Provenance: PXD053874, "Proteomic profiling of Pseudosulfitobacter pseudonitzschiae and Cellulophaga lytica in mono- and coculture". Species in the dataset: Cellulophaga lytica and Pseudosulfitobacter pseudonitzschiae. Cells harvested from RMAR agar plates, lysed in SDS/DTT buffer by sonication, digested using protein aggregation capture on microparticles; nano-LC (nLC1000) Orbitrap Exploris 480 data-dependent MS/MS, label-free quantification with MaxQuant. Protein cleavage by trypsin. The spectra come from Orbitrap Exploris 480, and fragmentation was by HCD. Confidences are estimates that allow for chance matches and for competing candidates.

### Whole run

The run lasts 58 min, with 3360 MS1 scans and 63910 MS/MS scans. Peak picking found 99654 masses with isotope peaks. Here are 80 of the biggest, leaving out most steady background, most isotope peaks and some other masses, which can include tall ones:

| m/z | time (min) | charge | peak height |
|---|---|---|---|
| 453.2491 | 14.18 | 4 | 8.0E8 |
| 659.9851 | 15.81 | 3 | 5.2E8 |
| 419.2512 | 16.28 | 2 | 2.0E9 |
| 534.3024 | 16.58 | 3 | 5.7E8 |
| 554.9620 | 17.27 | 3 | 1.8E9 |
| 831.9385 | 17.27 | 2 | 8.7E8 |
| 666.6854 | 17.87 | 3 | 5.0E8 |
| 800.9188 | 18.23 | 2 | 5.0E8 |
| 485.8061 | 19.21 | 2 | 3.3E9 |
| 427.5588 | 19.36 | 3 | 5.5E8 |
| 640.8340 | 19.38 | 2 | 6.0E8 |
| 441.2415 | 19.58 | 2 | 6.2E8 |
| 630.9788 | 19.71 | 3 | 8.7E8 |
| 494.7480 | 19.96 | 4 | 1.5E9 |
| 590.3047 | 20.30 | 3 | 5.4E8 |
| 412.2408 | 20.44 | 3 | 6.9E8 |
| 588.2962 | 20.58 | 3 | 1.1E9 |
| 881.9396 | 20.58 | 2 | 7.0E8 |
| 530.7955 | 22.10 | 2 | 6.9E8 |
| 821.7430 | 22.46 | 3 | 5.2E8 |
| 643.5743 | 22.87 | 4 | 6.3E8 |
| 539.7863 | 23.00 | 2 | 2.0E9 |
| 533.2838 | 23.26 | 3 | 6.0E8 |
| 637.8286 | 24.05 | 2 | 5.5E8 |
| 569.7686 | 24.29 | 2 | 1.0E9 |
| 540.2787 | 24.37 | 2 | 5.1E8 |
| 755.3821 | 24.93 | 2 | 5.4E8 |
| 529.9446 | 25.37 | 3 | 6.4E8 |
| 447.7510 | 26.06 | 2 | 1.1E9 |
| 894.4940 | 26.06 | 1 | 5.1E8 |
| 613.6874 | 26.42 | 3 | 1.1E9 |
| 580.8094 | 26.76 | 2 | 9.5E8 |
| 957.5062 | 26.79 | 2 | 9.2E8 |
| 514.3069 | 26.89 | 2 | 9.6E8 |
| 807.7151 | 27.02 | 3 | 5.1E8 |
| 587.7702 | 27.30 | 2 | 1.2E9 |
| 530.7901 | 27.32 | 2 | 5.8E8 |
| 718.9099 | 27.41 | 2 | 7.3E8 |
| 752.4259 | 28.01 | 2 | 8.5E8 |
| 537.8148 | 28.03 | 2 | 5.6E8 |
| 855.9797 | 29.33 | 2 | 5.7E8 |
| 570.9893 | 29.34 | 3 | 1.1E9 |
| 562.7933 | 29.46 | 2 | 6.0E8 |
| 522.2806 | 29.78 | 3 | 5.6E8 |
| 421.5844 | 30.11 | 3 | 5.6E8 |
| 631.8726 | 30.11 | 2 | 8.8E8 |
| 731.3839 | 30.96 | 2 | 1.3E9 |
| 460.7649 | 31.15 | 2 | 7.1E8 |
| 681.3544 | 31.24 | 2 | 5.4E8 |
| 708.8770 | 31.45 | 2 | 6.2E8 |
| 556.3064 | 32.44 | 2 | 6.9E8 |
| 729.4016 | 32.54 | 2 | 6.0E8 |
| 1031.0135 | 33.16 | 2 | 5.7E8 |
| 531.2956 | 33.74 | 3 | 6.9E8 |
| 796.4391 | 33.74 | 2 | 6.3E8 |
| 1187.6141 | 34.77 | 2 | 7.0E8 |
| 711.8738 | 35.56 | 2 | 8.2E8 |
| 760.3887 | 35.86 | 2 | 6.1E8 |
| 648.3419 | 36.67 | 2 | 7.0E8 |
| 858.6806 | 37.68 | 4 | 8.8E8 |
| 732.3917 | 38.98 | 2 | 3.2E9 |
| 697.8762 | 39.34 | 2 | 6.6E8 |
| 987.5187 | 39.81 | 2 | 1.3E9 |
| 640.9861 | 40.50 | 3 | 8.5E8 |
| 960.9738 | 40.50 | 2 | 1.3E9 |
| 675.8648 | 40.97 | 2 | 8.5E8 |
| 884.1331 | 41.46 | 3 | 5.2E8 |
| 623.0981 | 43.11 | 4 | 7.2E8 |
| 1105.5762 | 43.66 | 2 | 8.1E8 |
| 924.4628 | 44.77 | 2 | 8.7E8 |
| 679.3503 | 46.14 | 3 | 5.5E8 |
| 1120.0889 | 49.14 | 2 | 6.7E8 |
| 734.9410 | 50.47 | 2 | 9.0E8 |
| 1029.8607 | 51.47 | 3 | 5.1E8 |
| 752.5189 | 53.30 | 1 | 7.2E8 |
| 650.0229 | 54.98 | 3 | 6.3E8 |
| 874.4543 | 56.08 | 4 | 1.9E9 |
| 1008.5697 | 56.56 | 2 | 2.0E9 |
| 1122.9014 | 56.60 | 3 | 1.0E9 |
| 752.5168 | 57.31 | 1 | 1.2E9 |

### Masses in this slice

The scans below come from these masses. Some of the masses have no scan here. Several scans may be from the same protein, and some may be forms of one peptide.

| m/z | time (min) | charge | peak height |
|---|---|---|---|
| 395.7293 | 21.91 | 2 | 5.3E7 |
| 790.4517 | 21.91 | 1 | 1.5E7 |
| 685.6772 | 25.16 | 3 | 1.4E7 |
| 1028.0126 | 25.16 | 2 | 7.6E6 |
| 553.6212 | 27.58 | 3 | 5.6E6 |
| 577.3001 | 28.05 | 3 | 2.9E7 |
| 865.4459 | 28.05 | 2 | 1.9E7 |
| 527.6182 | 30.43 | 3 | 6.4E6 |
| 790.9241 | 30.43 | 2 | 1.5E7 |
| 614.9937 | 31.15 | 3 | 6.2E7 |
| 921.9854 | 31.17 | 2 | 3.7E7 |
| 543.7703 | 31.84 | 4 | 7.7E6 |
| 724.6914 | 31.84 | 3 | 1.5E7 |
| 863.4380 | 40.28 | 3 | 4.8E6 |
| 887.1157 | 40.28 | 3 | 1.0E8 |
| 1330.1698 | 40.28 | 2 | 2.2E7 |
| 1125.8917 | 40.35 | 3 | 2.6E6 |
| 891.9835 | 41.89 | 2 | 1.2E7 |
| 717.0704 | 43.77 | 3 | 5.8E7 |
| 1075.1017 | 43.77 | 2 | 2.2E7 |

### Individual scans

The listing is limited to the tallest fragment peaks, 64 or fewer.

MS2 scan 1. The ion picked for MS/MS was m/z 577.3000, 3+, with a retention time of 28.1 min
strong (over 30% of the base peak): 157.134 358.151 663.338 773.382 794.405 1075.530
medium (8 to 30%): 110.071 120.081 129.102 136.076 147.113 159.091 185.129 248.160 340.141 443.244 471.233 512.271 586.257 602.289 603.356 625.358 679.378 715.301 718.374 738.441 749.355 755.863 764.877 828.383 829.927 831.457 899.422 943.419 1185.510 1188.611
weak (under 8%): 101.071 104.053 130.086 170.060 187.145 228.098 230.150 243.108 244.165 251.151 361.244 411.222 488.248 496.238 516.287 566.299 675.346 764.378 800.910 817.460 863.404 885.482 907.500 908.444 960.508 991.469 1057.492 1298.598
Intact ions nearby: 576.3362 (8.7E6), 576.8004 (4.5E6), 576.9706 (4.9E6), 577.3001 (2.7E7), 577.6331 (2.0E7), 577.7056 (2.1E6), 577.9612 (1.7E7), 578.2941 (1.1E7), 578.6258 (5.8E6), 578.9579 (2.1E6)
Candidate: AIGYHLDELDNQITK
Chance of being right: 0.99
Protein: Carbamoyl-phosphate synthase, large subunit (Celly_0164, F0RGH4)
Identified fragments:
  101.071 imm(Q)
  110.071 imm(H)
  129.102 y1-H2O
  130.086 y1-NH3
  136.076 imm(Y)
  147.113 y1
  157.134 a2
  185.129 b2
  230.150 y2-H2O
  243.108 int(NQ)
  248.160 y2
  251.151 int(HL)
  358.151 int(GYH)
  361.244 y3
  471.233 int(IGYH)
  663.338 y11++
  718.374 y6
  764.378 y13-H2O++
  764.877 y13-H2O++ 13C
  773.382 y13++
  829.927 y14++
  831.457 y7
  899.422 b8
  960.508 y8
  1075.530 y9
  1188.611 y10

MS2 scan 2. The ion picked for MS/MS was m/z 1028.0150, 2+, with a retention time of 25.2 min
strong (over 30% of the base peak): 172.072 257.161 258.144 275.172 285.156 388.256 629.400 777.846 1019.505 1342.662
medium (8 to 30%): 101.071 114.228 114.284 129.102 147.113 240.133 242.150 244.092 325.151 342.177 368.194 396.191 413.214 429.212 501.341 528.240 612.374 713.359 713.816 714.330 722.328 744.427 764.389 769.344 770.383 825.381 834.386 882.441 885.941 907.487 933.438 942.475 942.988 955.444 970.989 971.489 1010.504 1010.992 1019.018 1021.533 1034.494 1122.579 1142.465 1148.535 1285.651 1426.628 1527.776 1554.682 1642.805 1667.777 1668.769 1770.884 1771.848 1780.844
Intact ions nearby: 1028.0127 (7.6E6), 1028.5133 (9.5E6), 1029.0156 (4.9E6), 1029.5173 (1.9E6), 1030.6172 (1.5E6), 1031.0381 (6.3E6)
Candidate: NGLGADGKGYTNYDQIIQK
Chance of being right: 0.99
Protein: Carbamoyl-phosphate synthase, large subunit (Celly_0164, F0RGH4)
Identified fragments:
  101.071 imm(Q)
  129.102 y1-H2O
  147.113 y1
  172.072 b2
  242.150 int(QI)
  244.092 int(DQ)
  257.161 a3
  258.144 y2-NH3
  275.172 y2
  285.156 b3
  325.151 b4-NH3
  342.177 b4
  388.256 y3
  396.191 b5-NH3
  413.214 b5
  501.341 y4
  528.240 b6
  612.374 y5-NH3
  629.400 y5
  713.359 b8
  713.816 b14++
  744.427 y6
  764.389 y13++
  770.383 b9
  777.846 b15++
  825.381 b16-H2O++
  834.386 b16++
  885.941 y16++
  907.487 y7
  933.438 b10
  942.475 y17++
  970.989 y18++
  971.489 y18++ 13C
  1019.018 p-H2O++
  1019.505 p-NH3++
  1021.533 y8
  1034.494 b11
  1122.579 y9
  1148.535 b12
  1285.651 y10
  1342.662 y11
  1426.628 b14
  1527.776 y13
  1554.682 b15
  1642.805 y14
  1667.777 b16
  1668.769 b16 13C
  1770.884 y16
  1780.844 b17

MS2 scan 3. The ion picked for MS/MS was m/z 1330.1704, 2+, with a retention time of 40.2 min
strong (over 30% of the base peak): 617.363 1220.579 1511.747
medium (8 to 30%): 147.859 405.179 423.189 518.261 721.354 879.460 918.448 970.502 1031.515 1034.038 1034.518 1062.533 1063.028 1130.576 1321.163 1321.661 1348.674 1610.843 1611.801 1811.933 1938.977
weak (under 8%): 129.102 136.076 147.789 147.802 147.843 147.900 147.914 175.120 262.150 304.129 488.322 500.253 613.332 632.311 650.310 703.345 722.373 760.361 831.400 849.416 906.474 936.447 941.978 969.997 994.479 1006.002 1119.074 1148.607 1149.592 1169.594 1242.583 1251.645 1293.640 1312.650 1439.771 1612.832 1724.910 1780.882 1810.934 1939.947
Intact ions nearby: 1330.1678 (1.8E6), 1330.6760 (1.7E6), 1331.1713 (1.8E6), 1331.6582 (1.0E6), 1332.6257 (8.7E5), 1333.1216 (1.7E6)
Candidate: ASYTLGGAGASIVYKPEDFDELLSR
Chance of being right: 0.99
Protein: Carbamoyl-phosphate synthase, large subunit (Celly_0164, F0RGH4)
Identified fragments:
  136.076 imm(Y)
  175.120 y1
  262.150 y2
  304.129 b3-H2O
  405.179 b4-H2O
  423.189 b4
  488.322 y4
  518.261 b5-H2O
  617.363 y5
  632.311 b7-H2O
  650.310 b7
  703.345 b8-H2O
  721.354 b8
  760.361 b9-H2O
  831.400 b10-H2O
  849.416 b10
  879.460 y7
  918.448 b11-H2O
  936.447 b11
  969.997 y17++
  970.502 y17++ 13C
  994.479 y8
  1031.515 b12-H2O
  1034.038 y19++
  1062.533 y20++
  1063.028 y20++ 13C
  1119.074 y21++
  1130.576 b13-H2O
  1148.607 b13
  1169.594 y22++
  1220.579 y10
  1293.640 b14-H2O
  1321.163 p-H2O++
  1321.661 p-NH3++
  1348.674 y11
  1439.771 b15
  1511.747 y12
  1780.882 b18
  1810.934 y15
  1811.933 y15 13C
  1938.977 y17

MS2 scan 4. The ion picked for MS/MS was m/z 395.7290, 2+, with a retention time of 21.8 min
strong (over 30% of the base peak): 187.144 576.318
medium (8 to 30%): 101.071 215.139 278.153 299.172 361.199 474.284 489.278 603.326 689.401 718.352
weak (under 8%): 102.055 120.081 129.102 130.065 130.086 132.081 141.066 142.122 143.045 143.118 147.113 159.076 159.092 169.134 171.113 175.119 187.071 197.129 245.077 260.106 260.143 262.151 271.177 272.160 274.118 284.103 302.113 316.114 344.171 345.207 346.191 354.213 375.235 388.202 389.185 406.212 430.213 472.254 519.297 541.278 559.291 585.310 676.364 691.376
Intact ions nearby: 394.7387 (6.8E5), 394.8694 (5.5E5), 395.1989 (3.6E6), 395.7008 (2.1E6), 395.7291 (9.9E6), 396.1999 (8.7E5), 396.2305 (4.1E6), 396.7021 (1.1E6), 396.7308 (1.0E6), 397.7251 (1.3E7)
Candidate: TLGLQMK
Chance of being right: 0.99
Protein: Carbamoyl-phosphate synthase, large subunit (Celly_0164, F0RGH4)
Identified fragments:
  101.071 imm(Q)
  129.102 y1-H2O
  130.086 y1-NH3
  143.118 int(LG-CO)
  147.113 y1
  171.113 int(LG)
  187.144 a2
  197.129 b2-H2O
  215.139 b2
  260.106 int(QM)
  260.143 y2-H2O
  272.160 b3
  278.153 y2
  299.172 int(GLQ)
  345.207 y6++
  388.202 y3-H2O
  389.185 y3-NH3
  406.212 y3
  430.213 int(GLQM)
  519.297 y4
  559.291 y5-NH3
  576.318 y5
  689.401 y6

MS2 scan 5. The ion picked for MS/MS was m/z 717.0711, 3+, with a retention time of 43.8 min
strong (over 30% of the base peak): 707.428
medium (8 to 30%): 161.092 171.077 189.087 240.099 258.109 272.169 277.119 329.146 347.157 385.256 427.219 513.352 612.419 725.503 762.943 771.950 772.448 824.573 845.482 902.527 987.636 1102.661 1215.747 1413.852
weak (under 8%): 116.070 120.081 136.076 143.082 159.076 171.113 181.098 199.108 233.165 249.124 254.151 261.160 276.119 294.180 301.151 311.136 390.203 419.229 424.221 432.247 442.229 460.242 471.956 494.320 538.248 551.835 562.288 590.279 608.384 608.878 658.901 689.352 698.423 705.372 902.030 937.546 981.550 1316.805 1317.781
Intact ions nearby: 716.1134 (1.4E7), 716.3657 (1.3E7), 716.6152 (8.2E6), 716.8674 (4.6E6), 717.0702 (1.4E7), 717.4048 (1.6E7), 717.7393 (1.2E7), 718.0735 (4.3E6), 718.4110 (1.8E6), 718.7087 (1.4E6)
Candidate: STSALFEPTLDYVIVKIPR
Chance of being right: 0.99
Protein: Carbamoyl-phosphate synthase, large subunit (Celly_0164, F0RGH4)
Identified fragments:
  120.081 imm(F)
  136.076 imm(Y)
  159.076 int(SA)
  161.092 a2
  171.077 b2-H2O
  171.113 int(PT-CO)
  181.098 int(PT-H2O)
  189.087 b2
  199.108 int(PT)
  233.165 int(LF-CO)
  249.124 int(FE-CO)
  258.109 b3-H2O
  261.160 int(LF)
  272.169 y2
  276.119 b3
  277.119 int(FE)
  329.146 b4-H2O
  347.157 b4
  385.256 y3
  390.203 int(LFE)
  419.229 int(SALF)
  427.219 int(PTLD)
  432.247 a5
  442.229 b5-H2O
  460.242 b5
  494.320 y8++
  513.352 y4
  551.835 y9++
  590.279 int(PTLDY)
  608.384 y10++
  612.419 y5
  658.901 y11++
  689.352 int(PTLDYV)
  698.423 y12-H2O++
  707.428 y12++
  725.503 y6
  762.943 y13-H2O++
  771.950 y13++
  772.448 y13++ 13C
  824.573 y7
  845.482 y14++
  902.030 y15++
  902.527 y15++ 13C
  937.546 y16++
  987.636 y8
  1102.661 y9
  1215.747 y10
  1316.805 y11
  1413.852 y12

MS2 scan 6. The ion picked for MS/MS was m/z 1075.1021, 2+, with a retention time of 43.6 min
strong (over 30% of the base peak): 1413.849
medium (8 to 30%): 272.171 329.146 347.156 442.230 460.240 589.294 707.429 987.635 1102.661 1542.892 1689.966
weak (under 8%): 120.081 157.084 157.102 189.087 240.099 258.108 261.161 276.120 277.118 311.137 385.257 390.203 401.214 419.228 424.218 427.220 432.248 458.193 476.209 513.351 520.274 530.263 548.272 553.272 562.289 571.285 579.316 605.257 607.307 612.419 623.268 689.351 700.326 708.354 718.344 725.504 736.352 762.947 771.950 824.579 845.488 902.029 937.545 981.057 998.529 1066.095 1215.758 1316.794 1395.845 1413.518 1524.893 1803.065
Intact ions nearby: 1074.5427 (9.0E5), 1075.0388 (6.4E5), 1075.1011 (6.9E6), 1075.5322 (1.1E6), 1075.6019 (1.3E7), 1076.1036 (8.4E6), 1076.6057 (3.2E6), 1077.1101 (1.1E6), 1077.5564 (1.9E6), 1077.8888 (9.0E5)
The same neutral mass as scan 5, at another charge and at about the same time. Shared peaks include that scan's y10, y11, y12, y12++, y13++, y14++, y15++ and y16++.
Candidate: STSALFEPTLDYVIVKIPR
Chance of being right: 0.99
Protein: Carbamoyl-phosphate synthase, large subunit (Celly_0164, F0RGH4)
Identified fragments:
  120.081 imm(F)
  189.087 b2
  258.108 b3-H2O
  261.161 int(LF)
  272.171 y2
  276.120 b3
  277.118 int(FE)
  329.146 b4-H2O
  347.156 b4
  385.257 y3
  390.203 int(LFE)
  419.228 int(SALF)
  427.220 int(PTLD)
  432.248 a5
  442.230 b5-H2O
  460.240 b5
  513.351 y4
  579.316 a6
  589.294 b6-H2O
  607.307 b6
  612.419 y5
  689.351 int(PTLDYV)
  707.429 y12++
  708.354 a7
  718.344 b7-H2O
  725.504 y6
  736.352 b7
  762.947 y13-H2O++
  771.950 y13++
  824.579 y7
  845.488 y14++
  902.029 y15++
  937.545 y16++
  981.057 y17++
  987.635 y8
  1066.095 p-H2O++
  1102.661 y9
  1215.758 y10
  1316.794 y11
  1395.845 y12-H2O
  1413.849 y12
  1524.893 y13-H2O
  1542.892 y13
  1689.966 y14

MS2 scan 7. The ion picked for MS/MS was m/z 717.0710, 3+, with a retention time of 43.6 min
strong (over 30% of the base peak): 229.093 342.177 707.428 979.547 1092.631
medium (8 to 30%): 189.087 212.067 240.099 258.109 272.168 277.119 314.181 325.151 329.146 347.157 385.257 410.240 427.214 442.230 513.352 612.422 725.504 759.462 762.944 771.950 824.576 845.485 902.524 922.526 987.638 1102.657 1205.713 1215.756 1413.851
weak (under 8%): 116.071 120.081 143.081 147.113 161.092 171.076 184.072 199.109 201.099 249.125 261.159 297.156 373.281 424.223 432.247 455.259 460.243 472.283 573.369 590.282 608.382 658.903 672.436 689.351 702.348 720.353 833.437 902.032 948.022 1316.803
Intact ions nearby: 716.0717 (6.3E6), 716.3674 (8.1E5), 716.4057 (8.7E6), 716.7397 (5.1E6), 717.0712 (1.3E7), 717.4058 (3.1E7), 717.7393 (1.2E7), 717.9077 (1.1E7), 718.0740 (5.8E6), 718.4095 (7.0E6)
Same precursor as scan 5 and at about the same time. The peaks in common include that scan's y10++, y11, y11++, y12, y12++, y13++, y14++ and y15++.
Candidate: STSALFEPTLDYVIVKIPR
Chance of being right: 0.99
Protein: Carbamoyl-phosphate synthase, large subunit (Celly_0164, F0RGH4)
Identified fragments:
  120.081 imm(F)
  161.092 a2
  171.076 b2-H2O
  189.087 b2
  199.109 int(PT)
  249.125 int(FE-CO)
  258.109 b3-H2O
  261.159 int(LF)
  277.119 int(FE)
  329.146 b4-H2O
  347.157 b4
  385.257 y3
  432.247 a5
  442.230 b5-H2O
  460.243 b5
  513.352 y4
  590.282 int(PTLDY)
  608.382 y10++
  612.422 y5
  658.903 y11++
  689.351 int(PTLDYV)
  707.428 y12++
  725.504 y6
  762.944 y13-H2O++
  771.950 y13++
  824.576 y7
  845.485 y14++
  902.032 y15++
  987.638 y8
  1102.657 y9
  1215.756 y10
  1316.803 y11
  1413.851 y12
Further peaks fit a co-eluting peptide: NNLLGYSVAEILK, 2+, precursor 717.41. Ions: y1 147.113, b2 229.093, b3 342.177, y3 373.281, b4 455.259, y7 759.462, y8 922.526, y9 979.547, y10 1092.631, y11 1205.713

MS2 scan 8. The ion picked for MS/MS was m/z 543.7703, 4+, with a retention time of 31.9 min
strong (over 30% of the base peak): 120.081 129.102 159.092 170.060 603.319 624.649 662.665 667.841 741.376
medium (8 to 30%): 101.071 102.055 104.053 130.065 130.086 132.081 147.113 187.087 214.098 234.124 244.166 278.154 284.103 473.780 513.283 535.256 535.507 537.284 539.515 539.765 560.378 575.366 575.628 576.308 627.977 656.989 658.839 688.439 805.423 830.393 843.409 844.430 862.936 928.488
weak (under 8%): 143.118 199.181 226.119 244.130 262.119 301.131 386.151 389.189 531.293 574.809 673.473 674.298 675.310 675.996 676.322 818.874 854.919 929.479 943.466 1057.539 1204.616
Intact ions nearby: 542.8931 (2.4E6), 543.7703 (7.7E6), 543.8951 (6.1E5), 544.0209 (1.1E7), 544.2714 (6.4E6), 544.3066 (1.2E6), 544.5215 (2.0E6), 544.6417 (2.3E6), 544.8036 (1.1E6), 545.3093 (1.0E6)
Candidate: WNFDKFEGSDRTLGLQMK
Chance of being right: 0.99
Protein: Carbamoyl-phosphate synthase, large subunit (Celly_0164, F0RGH4)
Identified fragments:
  101.071 imm(Q)
  102.055 imm(E)
  104.053 imm(M)
  120.081 imm(F)
  129.102 y1-H2O
  130.086 y1-NH3
  147.113 y1
  159.092 imm(W)
  234.124 int(NF-CO)
  244.130 int(DK)
  262.119 int(NF)
  278.154 y2
  284.103 b2-NH3
  301.131 b2
  389.189 y3-NH3
  473.780 y8++
  531.293 y9++
  537.284 y14+++
  539.515 p-NH3++++
  539.765 p-NH3++++ 13C
  574.809 y10++
  575.628 y15+++
  603.319 y11++
  624.649 y16+++
  658.839 y12-H2O++
  662.665 y17+++
  667.841 y12++
  674.298 b5-NH3
  741.376 y13++
  805.423 y14++
  818.874 b14-NH3++
  862.936 y15++

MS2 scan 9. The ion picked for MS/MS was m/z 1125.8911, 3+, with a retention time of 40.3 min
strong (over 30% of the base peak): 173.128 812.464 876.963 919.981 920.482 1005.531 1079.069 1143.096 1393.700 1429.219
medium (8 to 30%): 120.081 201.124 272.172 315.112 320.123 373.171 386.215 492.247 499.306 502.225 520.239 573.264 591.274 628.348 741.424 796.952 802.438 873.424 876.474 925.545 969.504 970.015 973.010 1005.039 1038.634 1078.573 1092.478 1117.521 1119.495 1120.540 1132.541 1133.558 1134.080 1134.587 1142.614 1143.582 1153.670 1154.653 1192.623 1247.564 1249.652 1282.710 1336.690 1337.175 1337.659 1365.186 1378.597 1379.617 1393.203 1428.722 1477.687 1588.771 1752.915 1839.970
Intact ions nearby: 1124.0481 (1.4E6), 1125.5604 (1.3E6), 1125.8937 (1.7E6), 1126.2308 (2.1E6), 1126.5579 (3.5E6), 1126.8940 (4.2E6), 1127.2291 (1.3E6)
Candidate: SIGDFAGGC[+71.0371]NVQFAVSPDEKEDIIAIEINPR
Chance of being right: 0.90
Protein: Carbamoyl-phosphate synthase, large subunit (Celly_0164, F0RGH4)
Identified fragments:
  120.081 imm(F)
  173.128 a2
  201.124 b2
  272.172 y2
  320.123 int(GDF)
  373.171 b4
  386.215 y3
  492.247 a5
  499.306 y4
  502.225 b5-H2O
  520.239 b5
  573.264 b6-H2O
  591.274 b6
  628.348 y5
  741.424 y6
  812.464 y7
  876.474 y15++
  919.981 y16++
  920.482 y16++ 13C
  925.545 y8
  969.504 y17++
  1005.039 y18++
  1038.634 y9
  1078.573 y19++
  1079.069 y19++ 13C
  1092.478 b11
  1134.080 y20-NH3++
  1134.587 y20-NH3++ 13C
  1142.614 y20++
  1153.670 y10
  1282.710 y11
  1393.203 y25++
  1428.722 y26++

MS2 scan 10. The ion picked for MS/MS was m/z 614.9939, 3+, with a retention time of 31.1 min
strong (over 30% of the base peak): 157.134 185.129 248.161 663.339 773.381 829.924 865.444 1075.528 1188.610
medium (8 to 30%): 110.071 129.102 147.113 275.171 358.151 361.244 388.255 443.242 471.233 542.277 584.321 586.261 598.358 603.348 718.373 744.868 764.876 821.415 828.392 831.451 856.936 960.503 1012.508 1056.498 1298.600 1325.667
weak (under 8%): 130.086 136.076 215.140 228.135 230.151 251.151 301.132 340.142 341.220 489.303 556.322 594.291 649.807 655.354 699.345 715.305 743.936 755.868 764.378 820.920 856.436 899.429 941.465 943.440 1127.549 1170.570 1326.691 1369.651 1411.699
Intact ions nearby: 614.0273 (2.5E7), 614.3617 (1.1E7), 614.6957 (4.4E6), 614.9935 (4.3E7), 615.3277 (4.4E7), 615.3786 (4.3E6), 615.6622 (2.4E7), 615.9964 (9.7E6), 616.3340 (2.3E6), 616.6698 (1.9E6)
Compared with scan 1, this peptide measures about 113.08 Da heavier. The peaks in common include scan 1's y6, y7, y8, y9, y10, y11++, y13++ and y14++. Shifted by that mass: that scan's b8 to 1012.508 (b9 here).
Candidate: LAIGYHLDELDNQITK
Chance of being right: 0.99
Protein: Carbamoyl-phosphate synthase, large subunit (Celly_0164, F0RGH4)
Identified fragments:
  110.071 imm(H)
  129.102 y1-H2O
  130.086 y1-NH3
  136.076 imm(Y)
  147.113 y1
  157.134 a2
  185.129 b2
  215.140 int(IT)
  230.151 y2-H2O
  248.161 y2
  251.151 int(HL)
  301.132 int(YH)
  358.151 int(GYH)
  361.244 y3
  471.233 int(IGYH)
  489.303 y4
  603.348 y5
  655.354 b6
  663.339 y11++
  718.373 y6
  744.868 y12++
  764.378 y13-H2O++
  764.876 y13-H2O++ 13C
  773.381 y13++
  820.920 y14-H2O++
  821.415 y14-NH3++
  829.924 y14++
  831.451 y7
  856.436 y15-H2O++
  856.936 y15-NH3++
  865.444 y15++
  960.503 y8
  1012.508 b9
  1075.528 y9
  1188.610 y10
  1325.667 y11

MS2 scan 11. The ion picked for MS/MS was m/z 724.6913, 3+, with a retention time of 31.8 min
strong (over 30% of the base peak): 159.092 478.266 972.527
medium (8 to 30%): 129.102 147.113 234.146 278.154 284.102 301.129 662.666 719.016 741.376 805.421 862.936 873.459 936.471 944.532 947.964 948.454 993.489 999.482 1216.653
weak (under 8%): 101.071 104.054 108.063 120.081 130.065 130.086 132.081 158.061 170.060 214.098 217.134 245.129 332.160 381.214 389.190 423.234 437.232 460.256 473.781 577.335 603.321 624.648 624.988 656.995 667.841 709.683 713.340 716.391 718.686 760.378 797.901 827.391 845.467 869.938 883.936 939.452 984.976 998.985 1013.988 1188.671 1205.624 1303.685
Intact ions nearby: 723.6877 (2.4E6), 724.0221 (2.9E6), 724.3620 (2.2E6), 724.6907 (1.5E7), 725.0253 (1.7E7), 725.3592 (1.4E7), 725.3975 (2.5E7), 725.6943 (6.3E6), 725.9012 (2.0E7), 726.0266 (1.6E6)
Same neutral mass as scan 8, in a different charge state and at about the same time. Shared peaks include scan 8's y8++, y11++, y12++, y13++, y14++, y15++, y16+++ and y17+++.
Candidate: WNFDKFEGSDRTLGLQMK
Chance of being right: 0.99
Protein: Carbamoyl-phosphate synthase, large subunit (Celly_0164, F0RGH4)
Identified fragments:
  101.071 imm(Q)
  104.054 imm(M)
  120.081 imm(F)
  129.102 y1-H2O
  130.086 y1-NH3
  147.113 y1
  159.092 imm(W)
  278.154 y2
  284.102 b2-NH3
  301.129 b2
  389.190 y3-NH3
  473.781 y8++
  603.321 y11++
  624.648 y16+++
  624.988 y16+++ 13C
  662.666 y17+++
  667.841 y12++
  718.686 p-H2O+++
  719.016 p-NH3+++
  741.376 y13++
  805.421 y14++
  827.391 b14++
  862.936 y15++
  883.936 b15++
  936.471 y16++
  939.452 b16-NH3++
  947.964 b16++
  984.976 y17-NH3++
  993.489 y17++
  1205.624 y11
Further peaks fit a co-eluting peptide: GREVFGNLVPFSK, 2+, precursor 725.40. Ions: y2 234.146, y3 381.214, y4 478.266, y5 577.335, b7 760.378, b8 873.459, b9 972.527, b11 1216.653, b12 1303.685

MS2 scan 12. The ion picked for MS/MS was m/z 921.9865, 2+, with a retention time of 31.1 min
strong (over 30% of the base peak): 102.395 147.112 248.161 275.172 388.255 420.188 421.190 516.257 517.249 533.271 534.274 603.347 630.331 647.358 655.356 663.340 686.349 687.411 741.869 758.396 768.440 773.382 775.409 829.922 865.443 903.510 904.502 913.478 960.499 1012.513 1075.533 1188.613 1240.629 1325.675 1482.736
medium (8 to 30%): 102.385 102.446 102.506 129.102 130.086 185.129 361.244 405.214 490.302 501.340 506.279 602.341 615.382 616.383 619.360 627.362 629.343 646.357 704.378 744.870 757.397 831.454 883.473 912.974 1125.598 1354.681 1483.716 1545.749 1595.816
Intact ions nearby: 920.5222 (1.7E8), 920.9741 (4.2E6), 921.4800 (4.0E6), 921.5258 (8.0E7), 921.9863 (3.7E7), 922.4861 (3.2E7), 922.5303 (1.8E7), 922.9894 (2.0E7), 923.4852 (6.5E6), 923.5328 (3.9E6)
The same neutral mass as scan 10, at another charge and at about the same time. Recurring here: that scan's y9, y10, y11, y11++, y12++, y13++, y14++ and y15++.
Candidate: LAIGYHLDELDNQITK
Chance of being right: 0.99
Protein: Carbamoyl-phosphate synthase, large subunit (Celly_0164, F0RGH4)
Identified fragments:
  129.102 y1-H2O
  130.086 y1-NH3
  147.112 y1
  185.129 b2
  248.161 y2
  361.244 y3
  405.214 int(AIGY)
  603.347 y5
  627.362 a6
  655.356 b6
  663.340 y11++
  741.869 b13++
  744.870 y12++
  768.440 b7
  773.382 y13++
  829.922 y14++
  831.454 y7
  865.443 y15++
  883.473 b8
  912.974 p-H2O++
  913.478 p-NH3++
  960.499 y8
  1012.513 b9
  1075.533 y9
  1125.598 b10
  1188.613 y10
  1240.629 b11
  1325.675 y11
  1354.681 b12
  1482.736 b13
  1545.749 y13
  1595.816 b14

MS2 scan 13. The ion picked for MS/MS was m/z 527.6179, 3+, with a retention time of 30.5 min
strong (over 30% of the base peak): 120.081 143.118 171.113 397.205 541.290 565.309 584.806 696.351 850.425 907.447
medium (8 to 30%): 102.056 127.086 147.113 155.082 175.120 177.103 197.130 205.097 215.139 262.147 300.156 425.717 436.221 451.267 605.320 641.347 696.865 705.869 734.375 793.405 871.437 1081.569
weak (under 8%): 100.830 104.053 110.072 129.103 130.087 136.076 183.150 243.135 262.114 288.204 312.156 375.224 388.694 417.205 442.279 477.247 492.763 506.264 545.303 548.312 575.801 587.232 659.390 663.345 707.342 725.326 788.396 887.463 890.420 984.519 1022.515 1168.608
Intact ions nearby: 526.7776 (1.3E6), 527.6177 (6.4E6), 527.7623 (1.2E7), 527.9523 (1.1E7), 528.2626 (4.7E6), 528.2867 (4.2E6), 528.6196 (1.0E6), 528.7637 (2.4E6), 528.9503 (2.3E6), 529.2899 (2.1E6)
Candidate: GLEISPIHEVMIDK
Chance of being right: 0.99
Protein: Carbamoyl-phosphate synthase, large subunit (Celly_0164, F0RGH4)
Identified fragments:
  102.056 imm(E)
  104.053 imm(M)
  110.072 imm(H)
  129.103 y1-H2O
  130.087 y1-NH3
  143.118 a2
  147.113 y1
  171.113 b2
  300.156 b3
  375.224 y3
  436.221 y7++
  477.247 int(PIHE)
  492.763 y8++
  506.264 y4
  541.290 y9++
  575.801 y10-H2O++
  584.806 y10++
  641.347 y11++
  696.865 y12-H2O++
  705.869 y12++
  734.375 y6
  871.437 y7
  984.519 y8
  1081.569 y9
  1168.608 y10

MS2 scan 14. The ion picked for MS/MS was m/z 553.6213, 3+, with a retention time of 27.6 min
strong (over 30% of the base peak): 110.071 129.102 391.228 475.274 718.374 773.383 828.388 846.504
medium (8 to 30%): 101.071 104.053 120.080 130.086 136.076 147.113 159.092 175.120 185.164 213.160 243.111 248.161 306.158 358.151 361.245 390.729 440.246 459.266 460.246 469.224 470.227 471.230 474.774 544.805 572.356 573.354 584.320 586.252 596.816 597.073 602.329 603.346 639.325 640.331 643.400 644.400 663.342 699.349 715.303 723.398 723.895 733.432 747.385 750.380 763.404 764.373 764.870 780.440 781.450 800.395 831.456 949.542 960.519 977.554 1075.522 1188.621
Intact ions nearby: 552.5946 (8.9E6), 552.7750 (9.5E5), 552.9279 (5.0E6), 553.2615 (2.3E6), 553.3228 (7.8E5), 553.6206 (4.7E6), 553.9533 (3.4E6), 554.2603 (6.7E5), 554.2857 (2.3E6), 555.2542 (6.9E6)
Against scan 1, the neutral mass is about 71.04 Da lighter. The peaks in common include that scan's y2, y3, y6, y7, y9, y10, y11++ and y13++. Moved by the same mass: scan 1's b8 to 828.388 (b7 here).
Candidate: IGYHLDELDNQITK
Chance of being right: 0.99
Protein: Carbamoyl-phosphate synthase, large subunit (Celly_0164, F0RGH4)
Identified fragments:
  101.071 imm(Q)
  110.071 imm(H)
  129.102 y1-H2O
  130.086 y1-NH3
  136.076 imm(Y)
  147.113 y1
  248.161 y2
  358.151 int(GYH)
  361.245 y3
  471.230 b4
  584.320 b5
  603.346 y5
  663.342 y11++
  699.349 b6
  718.374 y6
  764.373 y13-H2O++
  764.870 y13-NH3++
  773.383 y13++
  800.395 a7
  828.388 b7
  831.456 y7
  1075.522 y9
  1188.621 y10

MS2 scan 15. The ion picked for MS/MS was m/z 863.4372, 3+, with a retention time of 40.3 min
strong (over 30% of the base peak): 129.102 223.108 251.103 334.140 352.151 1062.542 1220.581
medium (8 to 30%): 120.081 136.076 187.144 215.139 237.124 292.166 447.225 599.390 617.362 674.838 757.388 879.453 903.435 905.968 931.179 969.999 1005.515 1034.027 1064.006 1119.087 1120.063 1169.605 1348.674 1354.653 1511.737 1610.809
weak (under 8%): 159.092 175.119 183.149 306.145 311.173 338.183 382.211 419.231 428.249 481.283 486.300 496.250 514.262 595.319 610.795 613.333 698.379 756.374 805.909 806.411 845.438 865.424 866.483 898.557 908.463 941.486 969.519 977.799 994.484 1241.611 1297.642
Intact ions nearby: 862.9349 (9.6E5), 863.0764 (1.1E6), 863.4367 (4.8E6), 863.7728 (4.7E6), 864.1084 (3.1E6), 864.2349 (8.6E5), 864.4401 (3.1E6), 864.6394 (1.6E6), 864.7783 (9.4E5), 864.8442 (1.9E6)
Compared with scan 3, the neutral mass is about 71.04 Da lighter. The two peak together, so the shorter may have broken off the longer in the ion source. Shared peaks include that scan's y10, y11, y12, y17++, y19++, y20++, y21++ and y22++. Shifted by that mass: that scan's b4 to 352.151 (b3 here).
Candidate: SYTLGGAGASIVYKPEDFDELLSR
Chance of being right: 0.99
Protein: Carbamoyl-phosphate synthase, large subunit (Celly_0164, F0RGH4)
Identified fragments:
  120.081 imm(F)
  136.076 imm(Y)
  175.119 y1
  187.144 int(TL-CO)
  215.139 int(TL)
  223.108 a2
  251.103 b2
  292.166 int(YK)
  334.140 b3-H2O
  352.151 b3
  447.225 b4-H2O
  610.795 y10++
  617.362 y5
  674.838 y11++
  756.374 y12++
  805.909 y13++
  806.411 y13++ 13C
  879.453 y7
  905.968 y15++
  941.486 y16++
  969.999 y17++
  994.484 y8
  1005.515 y18++
  1034.027 y19++
  1062.542 y20++
  1119.087 y21++
  1169.605 y22++
  1220.581 y10
  1348.674 y11
  1511.737 y12
  1610.809 y13

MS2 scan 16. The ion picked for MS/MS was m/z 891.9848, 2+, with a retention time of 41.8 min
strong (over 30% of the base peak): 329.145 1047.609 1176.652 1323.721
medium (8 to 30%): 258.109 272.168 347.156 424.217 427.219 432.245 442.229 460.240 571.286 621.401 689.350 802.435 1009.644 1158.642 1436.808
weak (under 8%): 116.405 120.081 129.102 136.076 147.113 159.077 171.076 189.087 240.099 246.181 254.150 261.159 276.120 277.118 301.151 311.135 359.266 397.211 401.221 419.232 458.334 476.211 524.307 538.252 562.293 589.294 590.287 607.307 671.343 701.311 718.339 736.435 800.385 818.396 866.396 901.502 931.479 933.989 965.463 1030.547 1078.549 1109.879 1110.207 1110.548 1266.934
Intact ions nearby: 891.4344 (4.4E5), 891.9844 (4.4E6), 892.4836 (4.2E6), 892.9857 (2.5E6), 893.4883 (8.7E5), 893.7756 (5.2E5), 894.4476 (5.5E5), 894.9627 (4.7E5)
Relative to scan 6, the neutral mass is about 366.23 Da lighter. Shared peaks include scan 6's b2, b3, b4, b5 and b6. Shifted by that mass: scan 6's y4 to 147.113 (y1 here), y5 to 246.181 (y2 here), y6 to 359.266 (y3 here), y7 to 458.334 (y4 here), y8 to 621.401 (y5 here).
Candidate: STSALFEPTLDYVIVK
Chance of being right: 0.99
Protein: Carbamoyl-phosphate synthase, large subunit (Celly_0164, F0RGH4)
Identified fragments:
  120.081 imm(F)
  129.102 y1-H2O
  136.076 imm(Y)
  147.113 y1
  159.077 int(SA)
  171.076 b2-H2O
  189.087 b2
  246.181 y2
  258.109 b3-H2O
  261.159 int(LF)
  276.120 b3
  277.118 int(FE)
  329.145 b4-H2O
  347.156 b4
  359.266 y3
  419.232 int(SALF)
  427.219 int(PTLD)
  432.245 a5
  442.229 b5-H2O
  458.334 y4
  460.240 b5
  524.307 y9++
  589.294 b6-H2O
  590.287 int(PTLDY)
  607.307 b6
  621.401 y5
  689.350 int(PTLDYV)
  718.339 b7-H2O
  736.435 y6
  1047.609 y9
  1158.642 y10-H2O
  1176.652 y10
  1323.721 y11
  1436.808 y12

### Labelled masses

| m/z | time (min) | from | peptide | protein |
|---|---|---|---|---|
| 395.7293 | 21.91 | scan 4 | TLGLQMK | Carbamoyl-phosphate synthase, large subunit (F0RGH4) |
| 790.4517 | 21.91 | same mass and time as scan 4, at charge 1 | TLGLQMK | Carbamoyl-phosphate synthase, large subunit (F0RGH4) |
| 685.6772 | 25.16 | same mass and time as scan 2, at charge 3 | NGLGADGKGYTNYDQIIQK | Carbamoyl-phosphate synthase, large subunit (F0RGH4) |
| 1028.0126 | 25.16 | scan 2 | NGLGADGKGYTNYDQIIQK | Carbamoyl-phosphate synthase, large subunit (F0RGH4) |
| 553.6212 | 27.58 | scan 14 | IGYHLDELDNQITK | Carbamoyl-phosphate synthase, large subunit (F0RGH4) |
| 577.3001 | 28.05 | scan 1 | AIGYHLDELDNQITK | Carbamoyl-phosphate synthase, large subunit (F0RGH4) |
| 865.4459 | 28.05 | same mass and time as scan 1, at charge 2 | AIGYHLDELDNQITK | Carbamoyl-phosphate synthase, large subunit (F0RGH4) |
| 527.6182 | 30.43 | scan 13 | GLEISPIHEVMIDK | Carbamoyl-phosphate synthase, large subunit (F0RGH4) |
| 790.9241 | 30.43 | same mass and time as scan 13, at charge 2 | GLEISPIHEVMIDK | Carbamoyl-phosphate synthase, large subunit (F0RGH4) |
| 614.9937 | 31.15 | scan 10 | LAIGYHLDELDNQITK | Carbamoyl-phosphate synthase, large subunit (F0RGH4) |
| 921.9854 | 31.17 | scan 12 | LAIGYHLDELDNQITK | Carbamoyl-phosphate synthase, large subunit (F0RGH4) |
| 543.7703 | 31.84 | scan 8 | WNFDKFEGSDRTLGLQMK | Carbamoyl-phosphate synthase, large subunit (F0RGH4) |
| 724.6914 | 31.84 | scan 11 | WNFDKFEGSDRTLGLQMK | Carbamoyl-phosphate synthase, large subunit (F0RGH4) |
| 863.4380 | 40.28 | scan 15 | SYTLGGAGASIVYKPEDFDELLSR | Carbamoyl-phosphate synthase, large subunit (F0RGH4) |
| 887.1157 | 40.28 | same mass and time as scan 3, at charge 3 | ASYTLGGAGASIVYKPEDFDELLSR | Carbamoyl-phosphate synthase, large subunit (F0RGH4) |
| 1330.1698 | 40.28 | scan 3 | ASYTLGGAGASIVYKPEDFDELLSR | Carbamoyl-phosphate synthase, large subunit (F0RGH4) |
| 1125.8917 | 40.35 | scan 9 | SIGDFAGGC[+71.0371]NVQFAVSPDEKEDIIAIEINPR | Carbamoyl-phosphate synthase, large subunit (F0RGH4) |
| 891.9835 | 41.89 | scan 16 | STSALFEPTLDYVIVK | Carbamoyl-phosphate synthase, large subunit (F0RGH4) |
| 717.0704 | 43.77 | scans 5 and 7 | STSALFEPTLDYVIVKIPR | Carbamoyl-phosphate synthase, large subunit (F0RGH4) |
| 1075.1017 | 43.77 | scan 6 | STSALFEPTLDYVIVKIPR | Carbamoyl-phosphate synthase, large subunit (F0RGH4) |

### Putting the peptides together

- Scans 1, 2, 3, 4, 5, 6, 7, 8, 9, 10, 11, 12, 13, 14, 15 and 16: 12 peptides of Carbamoyl-phosphate synthase, large subunit (Celly_0164, F0RGH4). These scans cover residues 171-209, 275-305, 328-380 and 408-426 of its 950 residues.